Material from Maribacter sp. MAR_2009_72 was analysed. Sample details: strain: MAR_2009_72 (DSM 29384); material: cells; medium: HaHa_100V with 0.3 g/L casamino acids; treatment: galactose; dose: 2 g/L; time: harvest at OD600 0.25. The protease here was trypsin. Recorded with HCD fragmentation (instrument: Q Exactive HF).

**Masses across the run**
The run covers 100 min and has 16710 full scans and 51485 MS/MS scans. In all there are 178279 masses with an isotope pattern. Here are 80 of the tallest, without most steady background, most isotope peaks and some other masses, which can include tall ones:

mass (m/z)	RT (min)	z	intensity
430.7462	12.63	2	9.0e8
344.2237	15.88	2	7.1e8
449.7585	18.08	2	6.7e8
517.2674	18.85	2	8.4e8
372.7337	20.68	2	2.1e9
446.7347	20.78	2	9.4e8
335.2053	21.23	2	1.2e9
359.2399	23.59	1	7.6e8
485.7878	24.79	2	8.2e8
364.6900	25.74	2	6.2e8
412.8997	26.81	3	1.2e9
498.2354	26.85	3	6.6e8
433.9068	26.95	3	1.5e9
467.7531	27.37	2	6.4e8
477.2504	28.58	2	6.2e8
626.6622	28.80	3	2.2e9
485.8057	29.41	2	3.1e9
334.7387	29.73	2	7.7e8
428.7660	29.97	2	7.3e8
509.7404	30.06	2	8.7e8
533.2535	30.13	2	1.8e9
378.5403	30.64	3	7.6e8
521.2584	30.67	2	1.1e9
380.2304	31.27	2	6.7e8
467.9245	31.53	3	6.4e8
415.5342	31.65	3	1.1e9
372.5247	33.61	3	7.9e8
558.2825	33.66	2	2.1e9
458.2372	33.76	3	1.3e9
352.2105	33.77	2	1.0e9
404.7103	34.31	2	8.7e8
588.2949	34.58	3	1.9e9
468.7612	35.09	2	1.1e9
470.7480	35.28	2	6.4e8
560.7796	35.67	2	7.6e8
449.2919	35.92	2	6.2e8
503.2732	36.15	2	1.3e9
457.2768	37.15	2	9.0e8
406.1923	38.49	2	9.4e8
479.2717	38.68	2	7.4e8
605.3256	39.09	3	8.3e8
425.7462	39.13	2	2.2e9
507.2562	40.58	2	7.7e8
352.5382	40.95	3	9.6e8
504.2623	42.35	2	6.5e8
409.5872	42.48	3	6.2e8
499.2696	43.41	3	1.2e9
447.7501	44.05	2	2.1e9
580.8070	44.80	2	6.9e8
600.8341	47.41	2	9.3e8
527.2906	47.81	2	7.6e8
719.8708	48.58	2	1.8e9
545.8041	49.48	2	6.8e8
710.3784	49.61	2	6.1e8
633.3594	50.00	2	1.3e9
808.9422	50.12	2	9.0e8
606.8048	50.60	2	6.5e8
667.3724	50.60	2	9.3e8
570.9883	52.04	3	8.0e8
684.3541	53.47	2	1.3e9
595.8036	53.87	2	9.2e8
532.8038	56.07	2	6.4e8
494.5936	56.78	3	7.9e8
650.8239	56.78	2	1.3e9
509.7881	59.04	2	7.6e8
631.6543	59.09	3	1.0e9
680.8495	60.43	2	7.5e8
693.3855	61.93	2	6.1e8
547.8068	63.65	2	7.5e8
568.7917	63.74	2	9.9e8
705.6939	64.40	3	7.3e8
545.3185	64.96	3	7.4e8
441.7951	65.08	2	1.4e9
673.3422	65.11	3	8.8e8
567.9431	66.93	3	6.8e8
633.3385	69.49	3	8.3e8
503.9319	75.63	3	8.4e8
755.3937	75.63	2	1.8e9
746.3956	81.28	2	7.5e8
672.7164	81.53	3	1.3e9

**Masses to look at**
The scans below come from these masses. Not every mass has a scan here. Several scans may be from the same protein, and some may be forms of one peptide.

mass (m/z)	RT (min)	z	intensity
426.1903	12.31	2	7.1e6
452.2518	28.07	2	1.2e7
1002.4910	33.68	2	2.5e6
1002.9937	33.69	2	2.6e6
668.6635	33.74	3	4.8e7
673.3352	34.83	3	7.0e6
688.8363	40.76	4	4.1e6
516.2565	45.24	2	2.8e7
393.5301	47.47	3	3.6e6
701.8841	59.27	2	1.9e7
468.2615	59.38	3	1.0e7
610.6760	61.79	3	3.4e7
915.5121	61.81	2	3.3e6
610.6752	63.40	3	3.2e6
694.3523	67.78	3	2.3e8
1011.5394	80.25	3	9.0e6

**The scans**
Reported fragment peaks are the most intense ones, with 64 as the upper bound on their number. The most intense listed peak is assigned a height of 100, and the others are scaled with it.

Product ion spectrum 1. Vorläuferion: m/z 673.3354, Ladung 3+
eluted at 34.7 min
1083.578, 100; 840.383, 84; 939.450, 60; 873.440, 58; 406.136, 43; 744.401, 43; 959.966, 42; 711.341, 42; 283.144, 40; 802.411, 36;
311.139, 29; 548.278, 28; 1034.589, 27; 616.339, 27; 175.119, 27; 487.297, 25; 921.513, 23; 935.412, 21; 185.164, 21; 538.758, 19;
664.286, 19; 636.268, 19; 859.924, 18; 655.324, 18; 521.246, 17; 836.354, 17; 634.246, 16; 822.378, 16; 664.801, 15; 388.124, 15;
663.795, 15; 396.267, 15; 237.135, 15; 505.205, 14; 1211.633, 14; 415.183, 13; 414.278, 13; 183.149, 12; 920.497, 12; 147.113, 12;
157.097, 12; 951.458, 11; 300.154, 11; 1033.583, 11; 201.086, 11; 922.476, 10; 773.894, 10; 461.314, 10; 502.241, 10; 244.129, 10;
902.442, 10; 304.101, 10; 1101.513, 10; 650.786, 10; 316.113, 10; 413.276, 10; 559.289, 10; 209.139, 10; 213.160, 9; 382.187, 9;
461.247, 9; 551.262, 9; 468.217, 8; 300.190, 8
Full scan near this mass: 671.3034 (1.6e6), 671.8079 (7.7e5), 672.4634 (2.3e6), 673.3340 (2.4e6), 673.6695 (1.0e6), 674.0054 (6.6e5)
What each peak is:
- 175.119: y1
- 487.297: y4
- 616.339: y5
- 744.401: y6
- 873.440: y7
- 1083.578: y9
- 1211.633: y10
- 773.894: y13^2
- 802.411: y14^2
- 859.924: y15^2
- 959.966: y17^2
- 157.097: b2
- 300.154: b3
- 415.183: b4
- 935.412: b9
- 468.217: b9^2
- 951.458: y17-17^2
- 316.113: internal GE(me)D
Suggested sequence: VGE(me)DGPTHQPIEQEAQIR (prob. 90%)
Source protein: transketolase (SAMN05192540_3600, A0A1H4TXI5, Maribacter dokdonensis)

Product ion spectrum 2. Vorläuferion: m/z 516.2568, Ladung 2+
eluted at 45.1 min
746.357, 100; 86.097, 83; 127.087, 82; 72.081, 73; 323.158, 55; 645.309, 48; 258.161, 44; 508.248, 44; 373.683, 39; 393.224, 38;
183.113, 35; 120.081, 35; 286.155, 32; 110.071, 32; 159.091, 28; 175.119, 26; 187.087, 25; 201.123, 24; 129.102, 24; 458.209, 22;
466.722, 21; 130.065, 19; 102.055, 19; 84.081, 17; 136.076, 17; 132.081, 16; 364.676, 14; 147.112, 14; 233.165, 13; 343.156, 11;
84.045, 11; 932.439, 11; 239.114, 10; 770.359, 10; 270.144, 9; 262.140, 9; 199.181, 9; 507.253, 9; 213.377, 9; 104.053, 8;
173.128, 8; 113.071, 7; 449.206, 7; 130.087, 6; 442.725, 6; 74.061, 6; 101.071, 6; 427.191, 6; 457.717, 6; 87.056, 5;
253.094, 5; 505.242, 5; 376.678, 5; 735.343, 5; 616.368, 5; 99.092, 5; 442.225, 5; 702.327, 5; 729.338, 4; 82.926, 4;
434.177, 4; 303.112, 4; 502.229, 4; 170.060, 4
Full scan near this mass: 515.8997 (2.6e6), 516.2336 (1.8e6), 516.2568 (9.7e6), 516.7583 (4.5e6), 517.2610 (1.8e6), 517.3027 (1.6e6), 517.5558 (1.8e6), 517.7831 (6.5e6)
What each peak is:
- 175.119: y1
- 393.224: y3
- 508.248: y4
- 645.309: y5
- 323.158: y5^2
- 746.357: y6
- 373.683: y6^2
- 932.439: y7
- 466.722: y7^2
- 286.155: b2
- 729.338: y6-17
- 364.676: y6-18^2
- 457.717: y7-18^2
- 458.209: y7-17^2
- 258.161: a2
- 507.253: precursor-18^2
- 239.114: internal TH
- 253.094: internal HD
- 72.081: immonium V
- 74.061: immonium T
- 110.071: immonium H
- 120.081: immonium F
- 159.091: immonium W
Suggested sequence: VWTHDAFR (prob. 99%)
Source protein: transketolase (SAMN05192540_3600, A0A1H4TXI5, Maribacter dokdonensis)

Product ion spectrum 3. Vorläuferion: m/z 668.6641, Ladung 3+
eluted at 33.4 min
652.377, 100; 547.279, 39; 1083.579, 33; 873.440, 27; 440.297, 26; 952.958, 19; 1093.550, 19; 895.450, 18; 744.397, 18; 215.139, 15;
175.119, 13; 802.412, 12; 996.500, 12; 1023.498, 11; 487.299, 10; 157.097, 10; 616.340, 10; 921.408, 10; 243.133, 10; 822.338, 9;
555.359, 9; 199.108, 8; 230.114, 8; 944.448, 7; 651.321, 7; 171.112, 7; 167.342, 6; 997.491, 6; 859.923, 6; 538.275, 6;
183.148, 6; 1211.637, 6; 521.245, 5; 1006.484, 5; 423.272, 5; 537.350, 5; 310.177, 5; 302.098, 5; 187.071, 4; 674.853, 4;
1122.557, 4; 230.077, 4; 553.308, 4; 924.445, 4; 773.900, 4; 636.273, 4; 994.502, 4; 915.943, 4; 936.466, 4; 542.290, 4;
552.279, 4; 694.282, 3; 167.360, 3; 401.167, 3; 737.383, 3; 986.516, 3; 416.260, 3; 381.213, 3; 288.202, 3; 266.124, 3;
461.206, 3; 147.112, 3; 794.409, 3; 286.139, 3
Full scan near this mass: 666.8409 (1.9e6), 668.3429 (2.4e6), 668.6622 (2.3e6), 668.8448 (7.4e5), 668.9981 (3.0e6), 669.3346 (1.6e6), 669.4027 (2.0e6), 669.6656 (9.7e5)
Relative to scan 1, the neutral mass is about 14.01 Da lighter. Recurring here: scan 1's y5, y6, y7, y9, y10, y13^2, y14^2 and y15^2. Shifted by that mass, divided by the ion's charge: scan 1's b3 to 286.139, b4 to 401.167, b9 to 921.408, b9^2 to 461.206, y17^2 to 952.958.
What each peak is:
- 175.119: y1
- 288.202: y2
- 416.260: y3
- 487.299: y4
- 616.340: y5
- 744.397: y6
- 873.440: y7
- 986.516: y8
- 1083.579: y9
- 542.290: y9^2
- 1211.637: y10
- 674.853: y11^2
- 773.900: y13^2
- 802.412: y14^2
- 859.923: y15^2
- 924.445: y16^2
- 952.958: y17^2
- 157.097: b2
- 286.139: b3
- 401.167: b4
- 921.408: b9
- 461.206: b9^2
- 944.448: y17-17^2
- 302.098: internal GED
Suggested sequence: VGEDGPTHQPIEQEAQIR (prob. 99%)
Source protein: transketolase (SAMN05192540_3600, A0A1H4TXI5, Maribacter dokdonensis)

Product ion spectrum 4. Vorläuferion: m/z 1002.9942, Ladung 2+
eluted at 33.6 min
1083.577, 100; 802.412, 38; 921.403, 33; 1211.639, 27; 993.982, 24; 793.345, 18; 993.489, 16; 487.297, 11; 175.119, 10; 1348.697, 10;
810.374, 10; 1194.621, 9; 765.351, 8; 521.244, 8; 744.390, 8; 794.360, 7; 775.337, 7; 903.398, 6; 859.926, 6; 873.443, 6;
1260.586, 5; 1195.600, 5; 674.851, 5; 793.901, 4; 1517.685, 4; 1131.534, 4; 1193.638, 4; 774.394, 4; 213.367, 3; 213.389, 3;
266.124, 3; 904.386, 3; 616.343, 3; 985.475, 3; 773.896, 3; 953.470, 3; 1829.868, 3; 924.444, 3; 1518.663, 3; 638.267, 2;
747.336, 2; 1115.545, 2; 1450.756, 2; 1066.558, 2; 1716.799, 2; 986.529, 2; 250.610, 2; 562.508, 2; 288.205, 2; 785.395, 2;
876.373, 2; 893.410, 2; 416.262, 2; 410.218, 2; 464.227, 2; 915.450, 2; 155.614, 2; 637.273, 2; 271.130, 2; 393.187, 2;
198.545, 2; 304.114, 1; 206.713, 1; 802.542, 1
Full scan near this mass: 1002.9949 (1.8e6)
What each peak is:
- 175.119: y1
- 288.205: y2
- 416.262: y3
- 487.297: y4
- 616.343: y5
- 744.390: y6
- 873.443: y7
- 986.529: y8
- 1083.577: y9
- 1211.639: y10
- 1348.697: y11
- 674.851: y11^2
- 773.896: y13^2
- 802.412: y14^2
- 859.926: y15^2
- 924.444: y16^2
- 793.345: b8
- 921.403: b9
- 1131.534: b11
- 1260.586: b12
- 1517.685: b14
- 1716.799: b16
- 1829.868: b17
- 1066.558: y9-17
- 1193.638: y10-18
- 1194.621: y10-17
- 793.901: y14-17^2
- 775.337: b8-18
- 903.398: b9-18
- 904.386: b9-17
- 765.351: a8
- 893.410: a9
- 993.489: precursor-18^2
- 993.982: precursor-17^2
- 266.124: internal HQ
- 393.187: internal GPTH
- 464.227: internal PTHQ
- 774.394: y13^2+i
Suggested sequence: VGEDGPTHQPIEQEAQIR selected as M+1 (prob. 99%)
Source protein: transketolase (SAMN05192540_3600, A0A1H4TXI5, Maribacter dokdonensis)

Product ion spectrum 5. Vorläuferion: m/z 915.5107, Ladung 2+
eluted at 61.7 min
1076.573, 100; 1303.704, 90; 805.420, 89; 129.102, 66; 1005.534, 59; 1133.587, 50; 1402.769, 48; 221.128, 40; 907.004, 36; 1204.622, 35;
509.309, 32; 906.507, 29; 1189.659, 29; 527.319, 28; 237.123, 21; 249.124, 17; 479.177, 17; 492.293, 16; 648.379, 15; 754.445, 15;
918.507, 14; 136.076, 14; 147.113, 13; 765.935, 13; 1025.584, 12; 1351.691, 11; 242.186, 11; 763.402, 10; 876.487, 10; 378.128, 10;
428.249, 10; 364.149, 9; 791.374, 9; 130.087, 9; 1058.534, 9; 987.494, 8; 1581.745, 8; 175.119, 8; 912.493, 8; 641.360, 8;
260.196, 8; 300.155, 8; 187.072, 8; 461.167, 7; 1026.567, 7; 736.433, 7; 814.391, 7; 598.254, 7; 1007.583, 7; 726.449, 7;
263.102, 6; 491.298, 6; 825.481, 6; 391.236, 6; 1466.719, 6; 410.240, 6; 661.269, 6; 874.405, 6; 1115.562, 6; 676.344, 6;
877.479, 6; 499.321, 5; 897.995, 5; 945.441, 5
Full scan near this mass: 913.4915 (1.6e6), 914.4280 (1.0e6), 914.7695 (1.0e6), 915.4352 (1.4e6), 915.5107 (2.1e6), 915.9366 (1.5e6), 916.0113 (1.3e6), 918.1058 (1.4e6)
What each peak is:
- 175.119: y1
- 492.293: y4
- 805.420: y7
- 918.507: y8
- 1005.534: y9
- 1076.573: y10
- 1189.659: y11
- 1303.704: y12
- 1402.769: y13
- 765.935: y14^2
- 187.072: b2
- 300.155: b3
- 428.249: b4
- 527.319: b5
- 641.360: b6
- 754.445: b7
- 825.481: b8
- 410.240: b4-18
- 509.309: b5-18
- 736.433: b7-18
- 1007.583: b10-18
- 499.321: a5
- 726.449: a7
- 906.507: precursor-18^2
- 907.004: precursor-17^2
- 242.186: internal LK
Suggested sequence: EGLKVNIASIPSEGLFR (prob. 50%); else EGLKVNIASIPSEGIFR (prob. 50%)
Source protein: transketolase (SAMN05192540_3600, A0A1H4TXI5, Maribacter dokdonensis)
Another precursor seems to contribute: TFDDFAGAEIDKEMLK/2 at m/z 915.43, with y1 147.113, b2 249.124, y2 260.196, b3 364.149, y3 391.236, b4 479.177, y5 648.379, y6 763.402, y7 876.487, y10 1133.587, y11 1204.622, y12 1351.691, y13 1466.719, y14 1581.745

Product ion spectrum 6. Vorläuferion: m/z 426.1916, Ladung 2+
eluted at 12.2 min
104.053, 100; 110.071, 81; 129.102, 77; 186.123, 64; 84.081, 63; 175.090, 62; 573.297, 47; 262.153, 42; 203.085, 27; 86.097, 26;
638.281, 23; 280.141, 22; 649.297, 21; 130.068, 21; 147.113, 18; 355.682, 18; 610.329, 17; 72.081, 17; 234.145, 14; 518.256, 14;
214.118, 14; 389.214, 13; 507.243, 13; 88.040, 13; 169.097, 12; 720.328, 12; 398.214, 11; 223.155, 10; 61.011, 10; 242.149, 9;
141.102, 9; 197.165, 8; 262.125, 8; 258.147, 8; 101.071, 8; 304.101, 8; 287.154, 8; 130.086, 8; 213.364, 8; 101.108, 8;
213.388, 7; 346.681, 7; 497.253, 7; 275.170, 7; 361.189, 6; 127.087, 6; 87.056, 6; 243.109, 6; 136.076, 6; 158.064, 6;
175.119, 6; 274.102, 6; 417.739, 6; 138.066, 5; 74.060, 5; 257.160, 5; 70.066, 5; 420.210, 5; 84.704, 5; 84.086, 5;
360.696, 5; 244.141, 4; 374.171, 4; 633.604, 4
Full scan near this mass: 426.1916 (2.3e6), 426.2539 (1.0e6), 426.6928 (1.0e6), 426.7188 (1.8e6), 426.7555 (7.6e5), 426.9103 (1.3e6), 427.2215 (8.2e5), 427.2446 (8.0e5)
What each peak is:
- 147.113: y1
- 275.170: y2
- 389.214: y3
- 518.256: y4
- 649.297: y5
- 720.328: y6
- 203.085: b2
- 129.102: y1-18
- 130.086: y1-17
- 257.160: y2-18
- 258.147: y2-17
- 175.090: a2
- 84.081: immonium K-17
- 87.056: immonium N
- 101.071: immonium Q
- 101.108: immonium K
- 104.053: immonium M
Suggested sequence: MAMENQK (prob. 99%)
Source protein: transketolase (SAMN05192540_3600, A0A1H4TXI5, Maribacter dokdonensis)

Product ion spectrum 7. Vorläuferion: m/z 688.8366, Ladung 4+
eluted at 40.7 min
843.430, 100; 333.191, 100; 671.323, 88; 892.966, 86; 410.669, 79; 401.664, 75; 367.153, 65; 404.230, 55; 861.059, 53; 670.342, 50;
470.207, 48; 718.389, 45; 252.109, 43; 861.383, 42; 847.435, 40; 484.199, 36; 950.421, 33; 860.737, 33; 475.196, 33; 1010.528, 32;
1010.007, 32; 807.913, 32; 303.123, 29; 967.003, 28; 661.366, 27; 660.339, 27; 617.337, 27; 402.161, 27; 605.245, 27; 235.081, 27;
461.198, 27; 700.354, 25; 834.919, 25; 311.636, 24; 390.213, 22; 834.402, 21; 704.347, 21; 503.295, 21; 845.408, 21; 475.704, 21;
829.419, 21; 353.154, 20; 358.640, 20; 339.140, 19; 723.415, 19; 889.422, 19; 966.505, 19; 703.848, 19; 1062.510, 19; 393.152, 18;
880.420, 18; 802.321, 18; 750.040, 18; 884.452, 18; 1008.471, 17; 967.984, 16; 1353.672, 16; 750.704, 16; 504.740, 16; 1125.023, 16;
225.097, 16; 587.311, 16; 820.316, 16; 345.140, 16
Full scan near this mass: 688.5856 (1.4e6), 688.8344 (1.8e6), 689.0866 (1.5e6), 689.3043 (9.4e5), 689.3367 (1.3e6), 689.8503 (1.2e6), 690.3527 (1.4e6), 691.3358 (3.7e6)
What each peak is:
- 333.191: y2
- 404.230: y3
- 503.295: y4
- 617.337: y5
- 718.389: y6
- 847.435: y7
- 1062.510: y9
- 807.913: y14^2
- 843.430: y15^2
- 892.966: y16^2
- 966.505: y17^2
- 1010.007: y18^2
- 252.109: b2
- 339.140: b3
- 605.245: b5
- 303.123: b5^2
- 367.153: b6^2
- 410.669: b7^2
- 484.199: b8^2
- 703.848: b12^2
- 845.408: b15^2
- 1125.023: b20^2
- 829.419: y7-18
- 834.919: y15-17^2
- 884.452: y16-17^2
- 235.081: b2-17
- 358.640: b6-17^2
- 802.321: b7-18
- 401.664: b7-18^2
- 402.161: b7-17^2
- 475.196: b8-18^2
- 880.420: b16-17^2
- 1008.471: b18-18^2
- 225.097: internal HS
- 345.140: internal EQS
- 704.347: b12^2+i
- 967.003: y17^2+i
Suggested sequence: NHSHEQSFVALRPADSQETNVAWK selected as M+1 (prob. 99%)
Source protein: transketolase (SAMN05192540_3600, A0A1H4TXI5, Maribacter dokdonensis)

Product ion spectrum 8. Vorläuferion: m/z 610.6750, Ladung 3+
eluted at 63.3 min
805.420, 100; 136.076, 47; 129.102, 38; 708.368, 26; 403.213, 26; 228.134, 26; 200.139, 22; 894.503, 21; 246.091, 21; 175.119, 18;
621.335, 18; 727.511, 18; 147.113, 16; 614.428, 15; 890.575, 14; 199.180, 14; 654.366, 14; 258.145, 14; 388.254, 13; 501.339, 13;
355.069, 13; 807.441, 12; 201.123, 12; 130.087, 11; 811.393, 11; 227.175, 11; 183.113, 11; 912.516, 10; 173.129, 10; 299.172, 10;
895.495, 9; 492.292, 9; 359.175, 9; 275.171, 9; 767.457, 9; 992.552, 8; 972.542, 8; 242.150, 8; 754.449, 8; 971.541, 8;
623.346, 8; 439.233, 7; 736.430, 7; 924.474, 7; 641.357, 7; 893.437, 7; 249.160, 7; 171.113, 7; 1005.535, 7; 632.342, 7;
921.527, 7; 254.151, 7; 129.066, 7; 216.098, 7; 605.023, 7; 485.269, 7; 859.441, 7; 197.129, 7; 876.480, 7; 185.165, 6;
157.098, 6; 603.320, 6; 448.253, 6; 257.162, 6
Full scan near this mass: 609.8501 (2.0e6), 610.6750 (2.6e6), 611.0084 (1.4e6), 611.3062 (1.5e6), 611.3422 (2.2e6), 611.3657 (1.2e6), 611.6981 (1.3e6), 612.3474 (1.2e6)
What each peak is:
- 175.119: y1
- 492.292: y4
- 621.335: y5
- 708.368: y6
- 805.420: y7
- 403.213: y7^2
- 1005.535: y9
- 641.357: b6
- 754.449: b7
- 912.516: b9
- 603.320: y5-18
- 623.346: b6-18
- 736.430: b7-18
- 894.503: b9-18
- 895.495: b9-17
- 299.172: internal NIA
Suggested sequence: EGLKVNIASIPSEGLFR (prob. 50%); else EGLKVNIASIPSEGIFR (prob. 50%)
Source protein: transketolase (SAMN05192540_3600, A0A1H4TXI5, Maribacter dokdonensis)
Another precursor seems to contribute: QQSIKENLYLLLLQK/3 at m/z 611.03, with y1 147.113, y2 275.171, y3 388.254, y4 501.339, y6 727.511, y7 890.575

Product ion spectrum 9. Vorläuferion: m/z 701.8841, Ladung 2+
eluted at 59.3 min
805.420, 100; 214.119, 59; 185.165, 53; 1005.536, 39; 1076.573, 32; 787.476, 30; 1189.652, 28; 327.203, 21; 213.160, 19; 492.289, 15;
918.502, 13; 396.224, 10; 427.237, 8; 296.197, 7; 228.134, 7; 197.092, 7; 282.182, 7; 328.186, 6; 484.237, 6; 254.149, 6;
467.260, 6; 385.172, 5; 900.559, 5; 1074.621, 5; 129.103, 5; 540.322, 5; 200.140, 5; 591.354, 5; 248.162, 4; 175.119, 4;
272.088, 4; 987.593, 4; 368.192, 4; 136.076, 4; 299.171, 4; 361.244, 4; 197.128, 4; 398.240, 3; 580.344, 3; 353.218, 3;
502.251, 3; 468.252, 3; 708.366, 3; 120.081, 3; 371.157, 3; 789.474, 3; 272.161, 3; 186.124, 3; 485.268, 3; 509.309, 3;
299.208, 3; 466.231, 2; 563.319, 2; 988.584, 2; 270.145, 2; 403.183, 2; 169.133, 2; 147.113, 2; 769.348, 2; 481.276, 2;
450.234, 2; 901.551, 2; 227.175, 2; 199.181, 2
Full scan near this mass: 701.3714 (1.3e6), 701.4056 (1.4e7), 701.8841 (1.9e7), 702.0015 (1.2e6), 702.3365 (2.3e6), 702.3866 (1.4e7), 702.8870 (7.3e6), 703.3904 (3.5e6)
What each peak is:
- 175.119: y1
- 492.289: y4
- 708.366: y6
- 805.420: y7
- 918.502: y8
- 1005.536: y9
- 1076.573: y10
- 1189.652: y11
- 214.119: b2
- 327.203: b3
- 398.240: b4
- 485.268: b5
- 197.092: b2-17
- 467.260: b5-18
- 580.344: b6-18
- 186.124: a2
- 299.208: a3
- 200.140: internal NI-28
- 228.134: internal NI
- 254.149: internal IAS-18
- 272.161: internal IAS
- 299.171: internal NIA
- 371.157: internal PSEG
- 484.237: internal PSEGL
- 120.081: immonium F
Suggested sequence: VNIASIPSEGLFR (prob. 45%); else VNIASIPSEGIFR (prob. 45%)
Source protein: transketolase (SAMN05192540_3600, A0A1H4TXI5, Maribacter dokdonensis)
Another precursor seems to contribute: VIDSSLPVVMITK/2 at m/z 701.40, with y1 147.113, b2 213.160, y2 248.162, b3 328.186, y3 361.244, b5 502.251, y5 591.354, y7 787.476, y8 900.559, y9 987.593, y10 1074.621

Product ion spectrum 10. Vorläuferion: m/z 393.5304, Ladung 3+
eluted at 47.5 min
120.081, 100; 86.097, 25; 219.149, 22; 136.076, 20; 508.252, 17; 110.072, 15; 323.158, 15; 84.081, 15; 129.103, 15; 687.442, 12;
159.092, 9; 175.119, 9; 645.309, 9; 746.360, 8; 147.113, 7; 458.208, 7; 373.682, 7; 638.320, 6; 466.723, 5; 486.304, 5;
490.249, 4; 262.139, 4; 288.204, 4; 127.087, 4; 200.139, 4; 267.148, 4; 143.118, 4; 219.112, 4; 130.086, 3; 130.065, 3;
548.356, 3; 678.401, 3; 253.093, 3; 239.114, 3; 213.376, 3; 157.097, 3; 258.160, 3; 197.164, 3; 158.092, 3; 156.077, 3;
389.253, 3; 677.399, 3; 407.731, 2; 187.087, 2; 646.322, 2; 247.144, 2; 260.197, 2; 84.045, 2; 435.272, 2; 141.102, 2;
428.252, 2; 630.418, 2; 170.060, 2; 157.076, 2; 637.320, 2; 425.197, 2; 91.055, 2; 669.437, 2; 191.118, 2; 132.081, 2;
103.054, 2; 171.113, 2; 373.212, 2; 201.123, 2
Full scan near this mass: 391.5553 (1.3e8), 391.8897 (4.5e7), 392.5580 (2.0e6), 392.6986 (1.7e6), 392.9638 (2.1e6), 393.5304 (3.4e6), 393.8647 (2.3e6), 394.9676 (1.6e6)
Compared with scan 2, the neutral mass is about 147.07 Da heavier. Shared peaks include scan 2's y1, y4, y5, y5^2, y6, y6^2 and y7^2.
What each peak is:
- 175.119: y1
- 508.252: y4
- 645.309: y5
- 323.158: y5^2
- 746.360: y6
- 373.682: y6^2
- 466.723: y7^2
- 247.144: b2
- 158.092: y1-17
- 458.208: y7-17^2
- 219.149: a2
- 191.118: internal AF-28
- 219.112: internal AF
- 239.114: internal TH
- 253.093: internal HD
- 110.072: immonium H
- 120.081: immonium F
- 159.092: immonium W
Suggested sequence: FVWTHDAFR (prob. 99%)
Source protein: transketolase (SAMN05192540_3600, A0A1H4TXI5, Maribacter dokdonensis)

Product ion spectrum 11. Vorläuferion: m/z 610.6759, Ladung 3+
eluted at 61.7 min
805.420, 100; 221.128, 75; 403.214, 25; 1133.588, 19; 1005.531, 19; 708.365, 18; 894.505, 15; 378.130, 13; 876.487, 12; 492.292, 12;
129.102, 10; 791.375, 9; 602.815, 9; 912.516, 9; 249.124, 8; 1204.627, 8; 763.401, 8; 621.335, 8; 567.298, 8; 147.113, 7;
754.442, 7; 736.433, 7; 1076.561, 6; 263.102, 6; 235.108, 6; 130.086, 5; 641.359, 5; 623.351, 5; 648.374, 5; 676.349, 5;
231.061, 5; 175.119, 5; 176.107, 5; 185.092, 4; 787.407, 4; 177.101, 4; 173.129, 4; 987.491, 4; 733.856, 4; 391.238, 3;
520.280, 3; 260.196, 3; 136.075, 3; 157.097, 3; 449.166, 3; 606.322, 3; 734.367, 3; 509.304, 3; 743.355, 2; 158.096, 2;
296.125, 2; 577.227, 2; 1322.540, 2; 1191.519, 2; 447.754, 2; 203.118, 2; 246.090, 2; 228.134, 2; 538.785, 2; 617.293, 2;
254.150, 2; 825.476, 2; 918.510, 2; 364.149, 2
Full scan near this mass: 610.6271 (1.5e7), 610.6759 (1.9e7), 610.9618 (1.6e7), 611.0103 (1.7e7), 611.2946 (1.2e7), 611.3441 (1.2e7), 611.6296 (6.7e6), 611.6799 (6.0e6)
What each peak is:
- 175.119: y1
- 492.292: y4
- 621.335: y5
- 708.365: y6
- 805.420: y7
- 403.214: y7^2
- 918.510: y8
- 1005.531: y9
- 1076.561: y10
- 538.785: y10^2
- 641.359: b6
- 754.442: b7
- 825.476: b8
- 912.516: b9
- 158.096: y1-17
- 787.407: y7-18
- 509.304: b5-18
- 623.351: b6-18
- 736.433: b7-18
- 894.505: b9-18
- 447.754: b9-18^2
- 157.097: internal PS-28
- 185.092: internal PS
- 228.134: internal NI
Suggested sequence: EGLKVNIASIPSEGLFR (prob. 50%); else EGLKVNIASIPSEGIFR (prob. 50%)
Source protein: transketolase (SAMN05192540_3600, A0A1H4TXI5, Maribacter dokdonensis)
Another precursor seems to contribute: TFDDFAGAEIDKEMLK/3 at m/z 610.63, with y1 147.113, b2 249.124, y2 260.196, b3 364.149, y3 391.238, y4 520.280, y5 648.374, y6 763.401, y7 876.487, y10 1133.588, y11 1204.627

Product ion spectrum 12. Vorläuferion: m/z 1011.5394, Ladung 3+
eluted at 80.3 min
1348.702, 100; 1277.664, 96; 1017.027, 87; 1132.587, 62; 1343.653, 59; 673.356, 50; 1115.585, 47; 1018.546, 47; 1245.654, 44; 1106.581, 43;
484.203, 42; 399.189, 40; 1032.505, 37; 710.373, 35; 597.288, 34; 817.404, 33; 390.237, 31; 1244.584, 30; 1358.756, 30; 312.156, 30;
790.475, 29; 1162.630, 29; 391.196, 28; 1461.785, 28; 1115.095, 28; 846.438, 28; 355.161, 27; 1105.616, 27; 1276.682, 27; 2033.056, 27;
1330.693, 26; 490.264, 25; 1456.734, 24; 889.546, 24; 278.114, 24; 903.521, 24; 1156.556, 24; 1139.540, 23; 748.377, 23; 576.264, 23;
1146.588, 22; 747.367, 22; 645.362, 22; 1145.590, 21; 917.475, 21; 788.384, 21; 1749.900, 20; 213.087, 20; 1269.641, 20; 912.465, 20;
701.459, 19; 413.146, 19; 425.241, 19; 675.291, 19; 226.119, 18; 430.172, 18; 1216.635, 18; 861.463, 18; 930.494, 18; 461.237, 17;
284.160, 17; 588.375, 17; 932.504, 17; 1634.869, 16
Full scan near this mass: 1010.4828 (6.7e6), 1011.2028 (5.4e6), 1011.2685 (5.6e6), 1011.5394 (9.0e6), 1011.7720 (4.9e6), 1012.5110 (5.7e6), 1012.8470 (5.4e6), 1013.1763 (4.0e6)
What each peak is:
- 390.237: y4
- 790.475: y8
- 889.546: y9
- 1105.616: y11
- 1162.630: y12
- 1277.664: y13
- 1348.702: y14
- 1461.785: y15
- 278.114: b3
- 391.196: b4
- 490.264: b5
- 747.367: b7
- 846.438: b8
- 917.475: b9
- 1032.505: b10
- 1244.584: b12
- 1343.653: b13
- 1456.734: b14
- 1330.693: y14-18
- 312.156: internal PDV
- 425.241: internal PDVI
Suggested sequence: GGYLVQEVADPDVILIAN(deam)GSEVSTLVAATK selected as M+2 (prob. 90%)
Source protein: transketolase (SAMN05192540_3600, A0A1H4TXI5, Maribacter dokdonensis)

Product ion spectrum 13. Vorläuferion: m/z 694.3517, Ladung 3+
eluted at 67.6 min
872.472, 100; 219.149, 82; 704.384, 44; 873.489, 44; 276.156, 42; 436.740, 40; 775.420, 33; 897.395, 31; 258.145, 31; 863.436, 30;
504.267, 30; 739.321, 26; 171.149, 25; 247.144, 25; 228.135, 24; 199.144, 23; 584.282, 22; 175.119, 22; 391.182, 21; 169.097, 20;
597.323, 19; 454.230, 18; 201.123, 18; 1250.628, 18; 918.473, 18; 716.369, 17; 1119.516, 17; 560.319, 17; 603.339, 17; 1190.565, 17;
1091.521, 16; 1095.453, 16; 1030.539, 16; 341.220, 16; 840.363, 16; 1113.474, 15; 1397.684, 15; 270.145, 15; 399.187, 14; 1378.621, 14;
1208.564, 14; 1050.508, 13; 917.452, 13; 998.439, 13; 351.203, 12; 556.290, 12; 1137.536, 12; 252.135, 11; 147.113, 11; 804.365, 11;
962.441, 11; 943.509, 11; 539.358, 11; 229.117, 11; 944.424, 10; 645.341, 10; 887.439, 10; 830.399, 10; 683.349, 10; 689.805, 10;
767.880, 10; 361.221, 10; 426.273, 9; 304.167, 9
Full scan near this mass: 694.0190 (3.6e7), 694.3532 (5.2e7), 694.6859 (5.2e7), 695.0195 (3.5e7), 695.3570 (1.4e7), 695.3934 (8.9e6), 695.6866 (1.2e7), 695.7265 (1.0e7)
What each peak is:
- 147.113: y1
- 276.156: y2
- 391.182: y3
- 504.267: y4
- 603.339: y5
- 704.384: y6
- 775.420: y7
- 872.472: y8
- 436.740: y8^2
- 943.509: y9
- 1030.539: y10
- 1250.628: y12
- 1397.684: y13
- 767.880: y14^2
- 917.452: y17^2
- 247.144: b2
- 304.167: b3
- 683.349: b6
- 887.439: b8
- 1050.508: b9
- 1137.536: b10
- 1208.564: b11
- 258.145: y2-18
- 1119.516: b10-18
- 1190.565: b11-18
- 219.149: a2
- 169.097: internal AP
- 201.123: internal TV
- 229.117: internal LD
- 252.135: internal PAT-18
- 270.145: internal PAT
- 597.323: internal PATVLD
Suggested sequence: VFGLEHFGYSAPATVLDEK selected as M+1 (prob. 99%)
Source protein: transketolase (SAMN05192540_3600, A0A1H4TXI5, Maribacter dokdonensis)

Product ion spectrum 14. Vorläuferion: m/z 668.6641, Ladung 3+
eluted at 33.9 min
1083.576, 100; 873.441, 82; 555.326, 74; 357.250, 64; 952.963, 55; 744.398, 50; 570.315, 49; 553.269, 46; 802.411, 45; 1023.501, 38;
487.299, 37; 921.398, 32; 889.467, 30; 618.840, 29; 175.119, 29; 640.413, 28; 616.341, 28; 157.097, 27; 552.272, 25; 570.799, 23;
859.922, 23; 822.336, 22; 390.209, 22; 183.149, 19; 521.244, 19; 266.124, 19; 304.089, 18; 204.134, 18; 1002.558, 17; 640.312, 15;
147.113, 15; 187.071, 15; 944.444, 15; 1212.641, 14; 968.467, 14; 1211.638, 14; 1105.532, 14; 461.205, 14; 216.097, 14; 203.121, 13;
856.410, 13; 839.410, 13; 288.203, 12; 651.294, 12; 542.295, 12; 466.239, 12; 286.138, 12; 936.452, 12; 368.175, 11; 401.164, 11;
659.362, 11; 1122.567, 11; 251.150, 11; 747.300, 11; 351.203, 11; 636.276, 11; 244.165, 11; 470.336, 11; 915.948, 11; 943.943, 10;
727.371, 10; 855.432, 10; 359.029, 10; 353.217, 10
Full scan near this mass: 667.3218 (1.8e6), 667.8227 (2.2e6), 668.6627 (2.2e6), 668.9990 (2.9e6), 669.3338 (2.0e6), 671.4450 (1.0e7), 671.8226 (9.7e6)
Same precursor as scan 3. Shared peaks include that scan's y6, y7, y9, y9^2, y10, y14^2, y15^2 and y17^2.
What each peak is:
- 175.119: y1
- 288.203: y2
- 487.299: y4
- 616.341: y5
- 744.398: y6
- 873.441: y7
- 1083.576: y9
- 542.295: y9^2
- 1211.638: y10
- 802.411: y14^2
- 859.922: y15^2
- 952.963: y17^2
- 157.097: b2
- 286.138: b3
- 401.164: b4
- 921.398: b9
- 461.205: b9^2
- 727.371: y6-17
- 855.432: y7-18
- 856.410: y7-17
- 943.943: y17-18^2
- 944.444: y17-17^2
- 187.071: internal GE
- 266.124: internal HQ
- 1212.641: y10+i
Suggested sequence: VGEDGPTHQPIEQEAQIR (prob. 99%)
Source protein: transketolase (SAMN05192540_3600, A0A1H4TXI5, Maribacter dokdonensis)

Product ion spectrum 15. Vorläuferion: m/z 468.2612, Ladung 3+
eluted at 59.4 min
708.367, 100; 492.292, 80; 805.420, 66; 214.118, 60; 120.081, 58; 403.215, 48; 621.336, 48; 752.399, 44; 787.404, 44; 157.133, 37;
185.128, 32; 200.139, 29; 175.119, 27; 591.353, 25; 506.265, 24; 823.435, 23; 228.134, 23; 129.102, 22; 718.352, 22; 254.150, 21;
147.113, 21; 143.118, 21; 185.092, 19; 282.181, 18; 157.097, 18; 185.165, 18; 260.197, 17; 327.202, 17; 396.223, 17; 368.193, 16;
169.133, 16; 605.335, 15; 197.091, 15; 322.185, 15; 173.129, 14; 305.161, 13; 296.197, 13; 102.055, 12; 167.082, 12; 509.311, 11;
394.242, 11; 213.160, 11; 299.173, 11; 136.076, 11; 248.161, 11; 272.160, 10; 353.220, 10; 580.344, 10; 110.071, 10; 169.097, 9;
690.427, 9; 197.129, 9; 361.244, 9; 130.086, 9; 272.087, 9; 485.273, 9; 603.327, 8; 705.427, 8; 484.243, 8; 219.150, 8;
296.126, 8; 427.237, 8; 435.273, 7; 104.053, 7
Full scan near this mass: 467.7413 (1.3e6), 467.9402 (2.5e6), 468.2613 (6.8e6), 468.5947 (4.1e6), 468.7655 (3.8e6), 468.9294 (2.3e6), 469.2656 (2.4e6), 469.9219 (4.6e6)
What each peak is:
- 175.119: y1
- 322.185: y2
- 435.273: y3
- 492.292: y4
- 621.336: y5
- 708.367: y6
- 805.420: y7
- 403.215: y7^2
- 214.118: b2
- 327.202: b3
- 485.273: b5
- 305.161: y2-17
- 603.327: y5-18
- 787.404: y7-18
- 197.091: b2-17
- 580.344: b6-18
- 157.097: internal PS-28
- 167.082: internal PS-18
- 185.092: internal PS
- 200.139: internal NI-28
- 228.134: internal NI
- 254.150: internal IAS-18
- 272.160: internal IAS
- 299.173: internal NIA
- 484.243: internal PSEGL
- 102.055: immonium E
- 120.081: immonium F
Suggested sequence: VNIASIPSEGLFR (prob. 50%); else VNIASIPSEGIFR (prob. 50%)
Source protein: transketolase (SAMN05192540_3600, A0A1H4TXI5, Maribacter dokdonensis)
Another precursor seems to contribute: LAFVMDLK/2 at m/z 468.76, with y1 147.113, b2 185.128, y2 260.197, y4 506.265, y5 605.335, y6 752.399, y7 823.435

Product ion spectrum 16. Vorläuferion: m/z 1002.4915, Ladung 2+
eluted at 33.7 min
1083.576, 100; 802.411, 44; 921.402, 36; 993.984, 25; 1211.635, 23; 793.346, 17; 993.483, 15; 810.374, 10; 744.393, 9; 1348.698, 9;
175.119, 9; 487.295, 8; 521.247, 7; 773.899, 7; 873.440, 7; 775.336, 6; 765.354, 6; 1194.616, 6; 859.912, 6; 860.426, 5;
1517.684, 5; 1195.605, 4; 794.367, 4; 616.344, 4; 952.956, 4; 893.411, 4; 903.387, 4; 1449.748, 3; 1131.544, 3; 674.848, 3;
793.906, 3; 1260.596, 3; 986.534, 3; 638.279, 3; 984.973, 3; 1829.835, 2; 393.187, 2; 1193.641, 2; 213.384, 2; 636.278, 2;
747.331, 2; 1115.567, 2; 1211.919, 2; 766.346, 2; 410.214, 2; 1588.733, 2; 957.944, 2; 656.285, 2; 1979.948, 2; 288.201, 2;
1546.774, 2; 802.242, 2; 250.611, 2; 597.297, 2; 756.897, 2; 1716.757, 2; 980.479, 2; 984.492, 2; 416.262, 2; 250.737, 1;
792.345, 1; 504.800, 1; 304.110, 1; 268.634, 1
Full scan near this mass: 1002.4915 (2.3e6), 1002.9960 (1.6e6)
Same neutral mass as scan 3, at another charge and at about the same time. The peaks in common include scan 3's y8, y9, y10, y11^2, y13^2, y14^2, y15^2 and y17^2.
What each peak is:
- 175.119: y1
- 288.201: y2
- 416.262: y3
- 487.295: y4
- 616.344: y5
- 744.393: y6
- 873.440: y7
- 986.534: y8
- 1083.576: y9
- 1211.635: y10
- 1348.698: y11
- 674.848: y11^2
- 1449.748: y12
- 1546.774: y13
- 773.899: y13^2
- 802.411: y14^2
- 859.912: y15^2
- 952.956: y17^2
- 656.285: b7
- 793.346: b8
- 921.402: b9
- 1131.544: b11
- 1260.596: b12
- 1517.684: b14
- 1588.733: b15
- 1716.757: b16
- 1829.835: b17
- 1193.641: y10-18
- 1194.616: y10-17
- 793.906: y14-17^2
- 638.279: b7-18
- 775.336: b8-18
- 903.387: b9-18
- 765.354: a8
- 893.411: a9
- 993.483: precursor-18^2
- 993.984: precursor-17^2
- 393.187: internal GPTH
Suggested sequence: VGEDGPTHQPIEQEAQIR (prob. 99%)
Source protein: transketolase (SAMN05192540_3600, A0A1H4TXI5, Maribacter dokdonensis)

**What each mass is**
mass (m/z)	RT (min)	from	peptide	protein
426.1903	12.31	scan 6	MAMENQK	transketolase (A0A1H4TXI5)
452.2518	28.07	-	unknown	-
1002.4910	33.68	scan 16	VGEDGPTHQPIEQEAQIR	transketolase (A0A1H4TXI5)
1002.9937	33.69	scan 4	VGEDGPTHQPIEQEAQIR selected as M+1	transketolase (A0A1H4TXI5)
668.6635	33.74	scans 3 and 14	VGEDGPTHQPIEQEAQIR	transketolase (A0A1H4TXI5)
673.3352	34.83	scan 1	VGE(me)DGPTHQPIEQEAQIR	transketolase (A0A1H4TXI5)
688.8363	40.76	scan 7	NHSHEQSFVALRPADSQETNVAWK selected as M+1	transketolase (A0A1H4TXI5)
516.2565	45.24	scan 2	VWTHDAFR	transketolase (A0A1H4TXI5)
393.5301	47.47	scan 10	FVWTHDAFR	transketolase (A0A1H4TXI5)
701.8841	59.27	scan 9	VNIASIPSEGLFR (I or L uncertain)	transketolase (A0A1H4TXI5)
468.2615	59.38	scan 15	VNIASIPSEGLFR (I or L uncertain)	transketolase (A0A1H4TXI5)
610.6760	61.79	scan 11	EGLKVNIASIPSEGLFR (I or L uncertain)	transketolase (A0A1H4TXI5)
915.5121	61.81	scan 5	EGLKVNIASIPSEGLFR (I or L uncertain)	transketolase (A0A1H4TXI5)
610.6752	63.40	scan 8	EGLKVNIASIPSEGLFR (I or L uncertain)	transketolase (A0A1H4TXI5)
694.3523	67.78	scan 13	VFGLEHFGYSAPATVLDEK selected as M+1	transketolase (A0A1H4TXI5)
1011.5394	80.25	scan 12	GGYLVQEVADPDVILIAN(deam)GSEVSTLVAATK selected as M+2	transketolase (A0A1H4TXI5)

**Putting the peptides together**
- Scans 1, 2, 3, 4, 5, 6, 7, 8, 9, 10, 11, 12, 13, 14, 15 and 16: 9 peptides of transketolase (SAMN05192540_3600, A0A1H4TXI5, Maribacter dokdonensis). These scans cover residues 457-483, 490-520, 552-581, 587-603 and 641-659 of its 676 residues.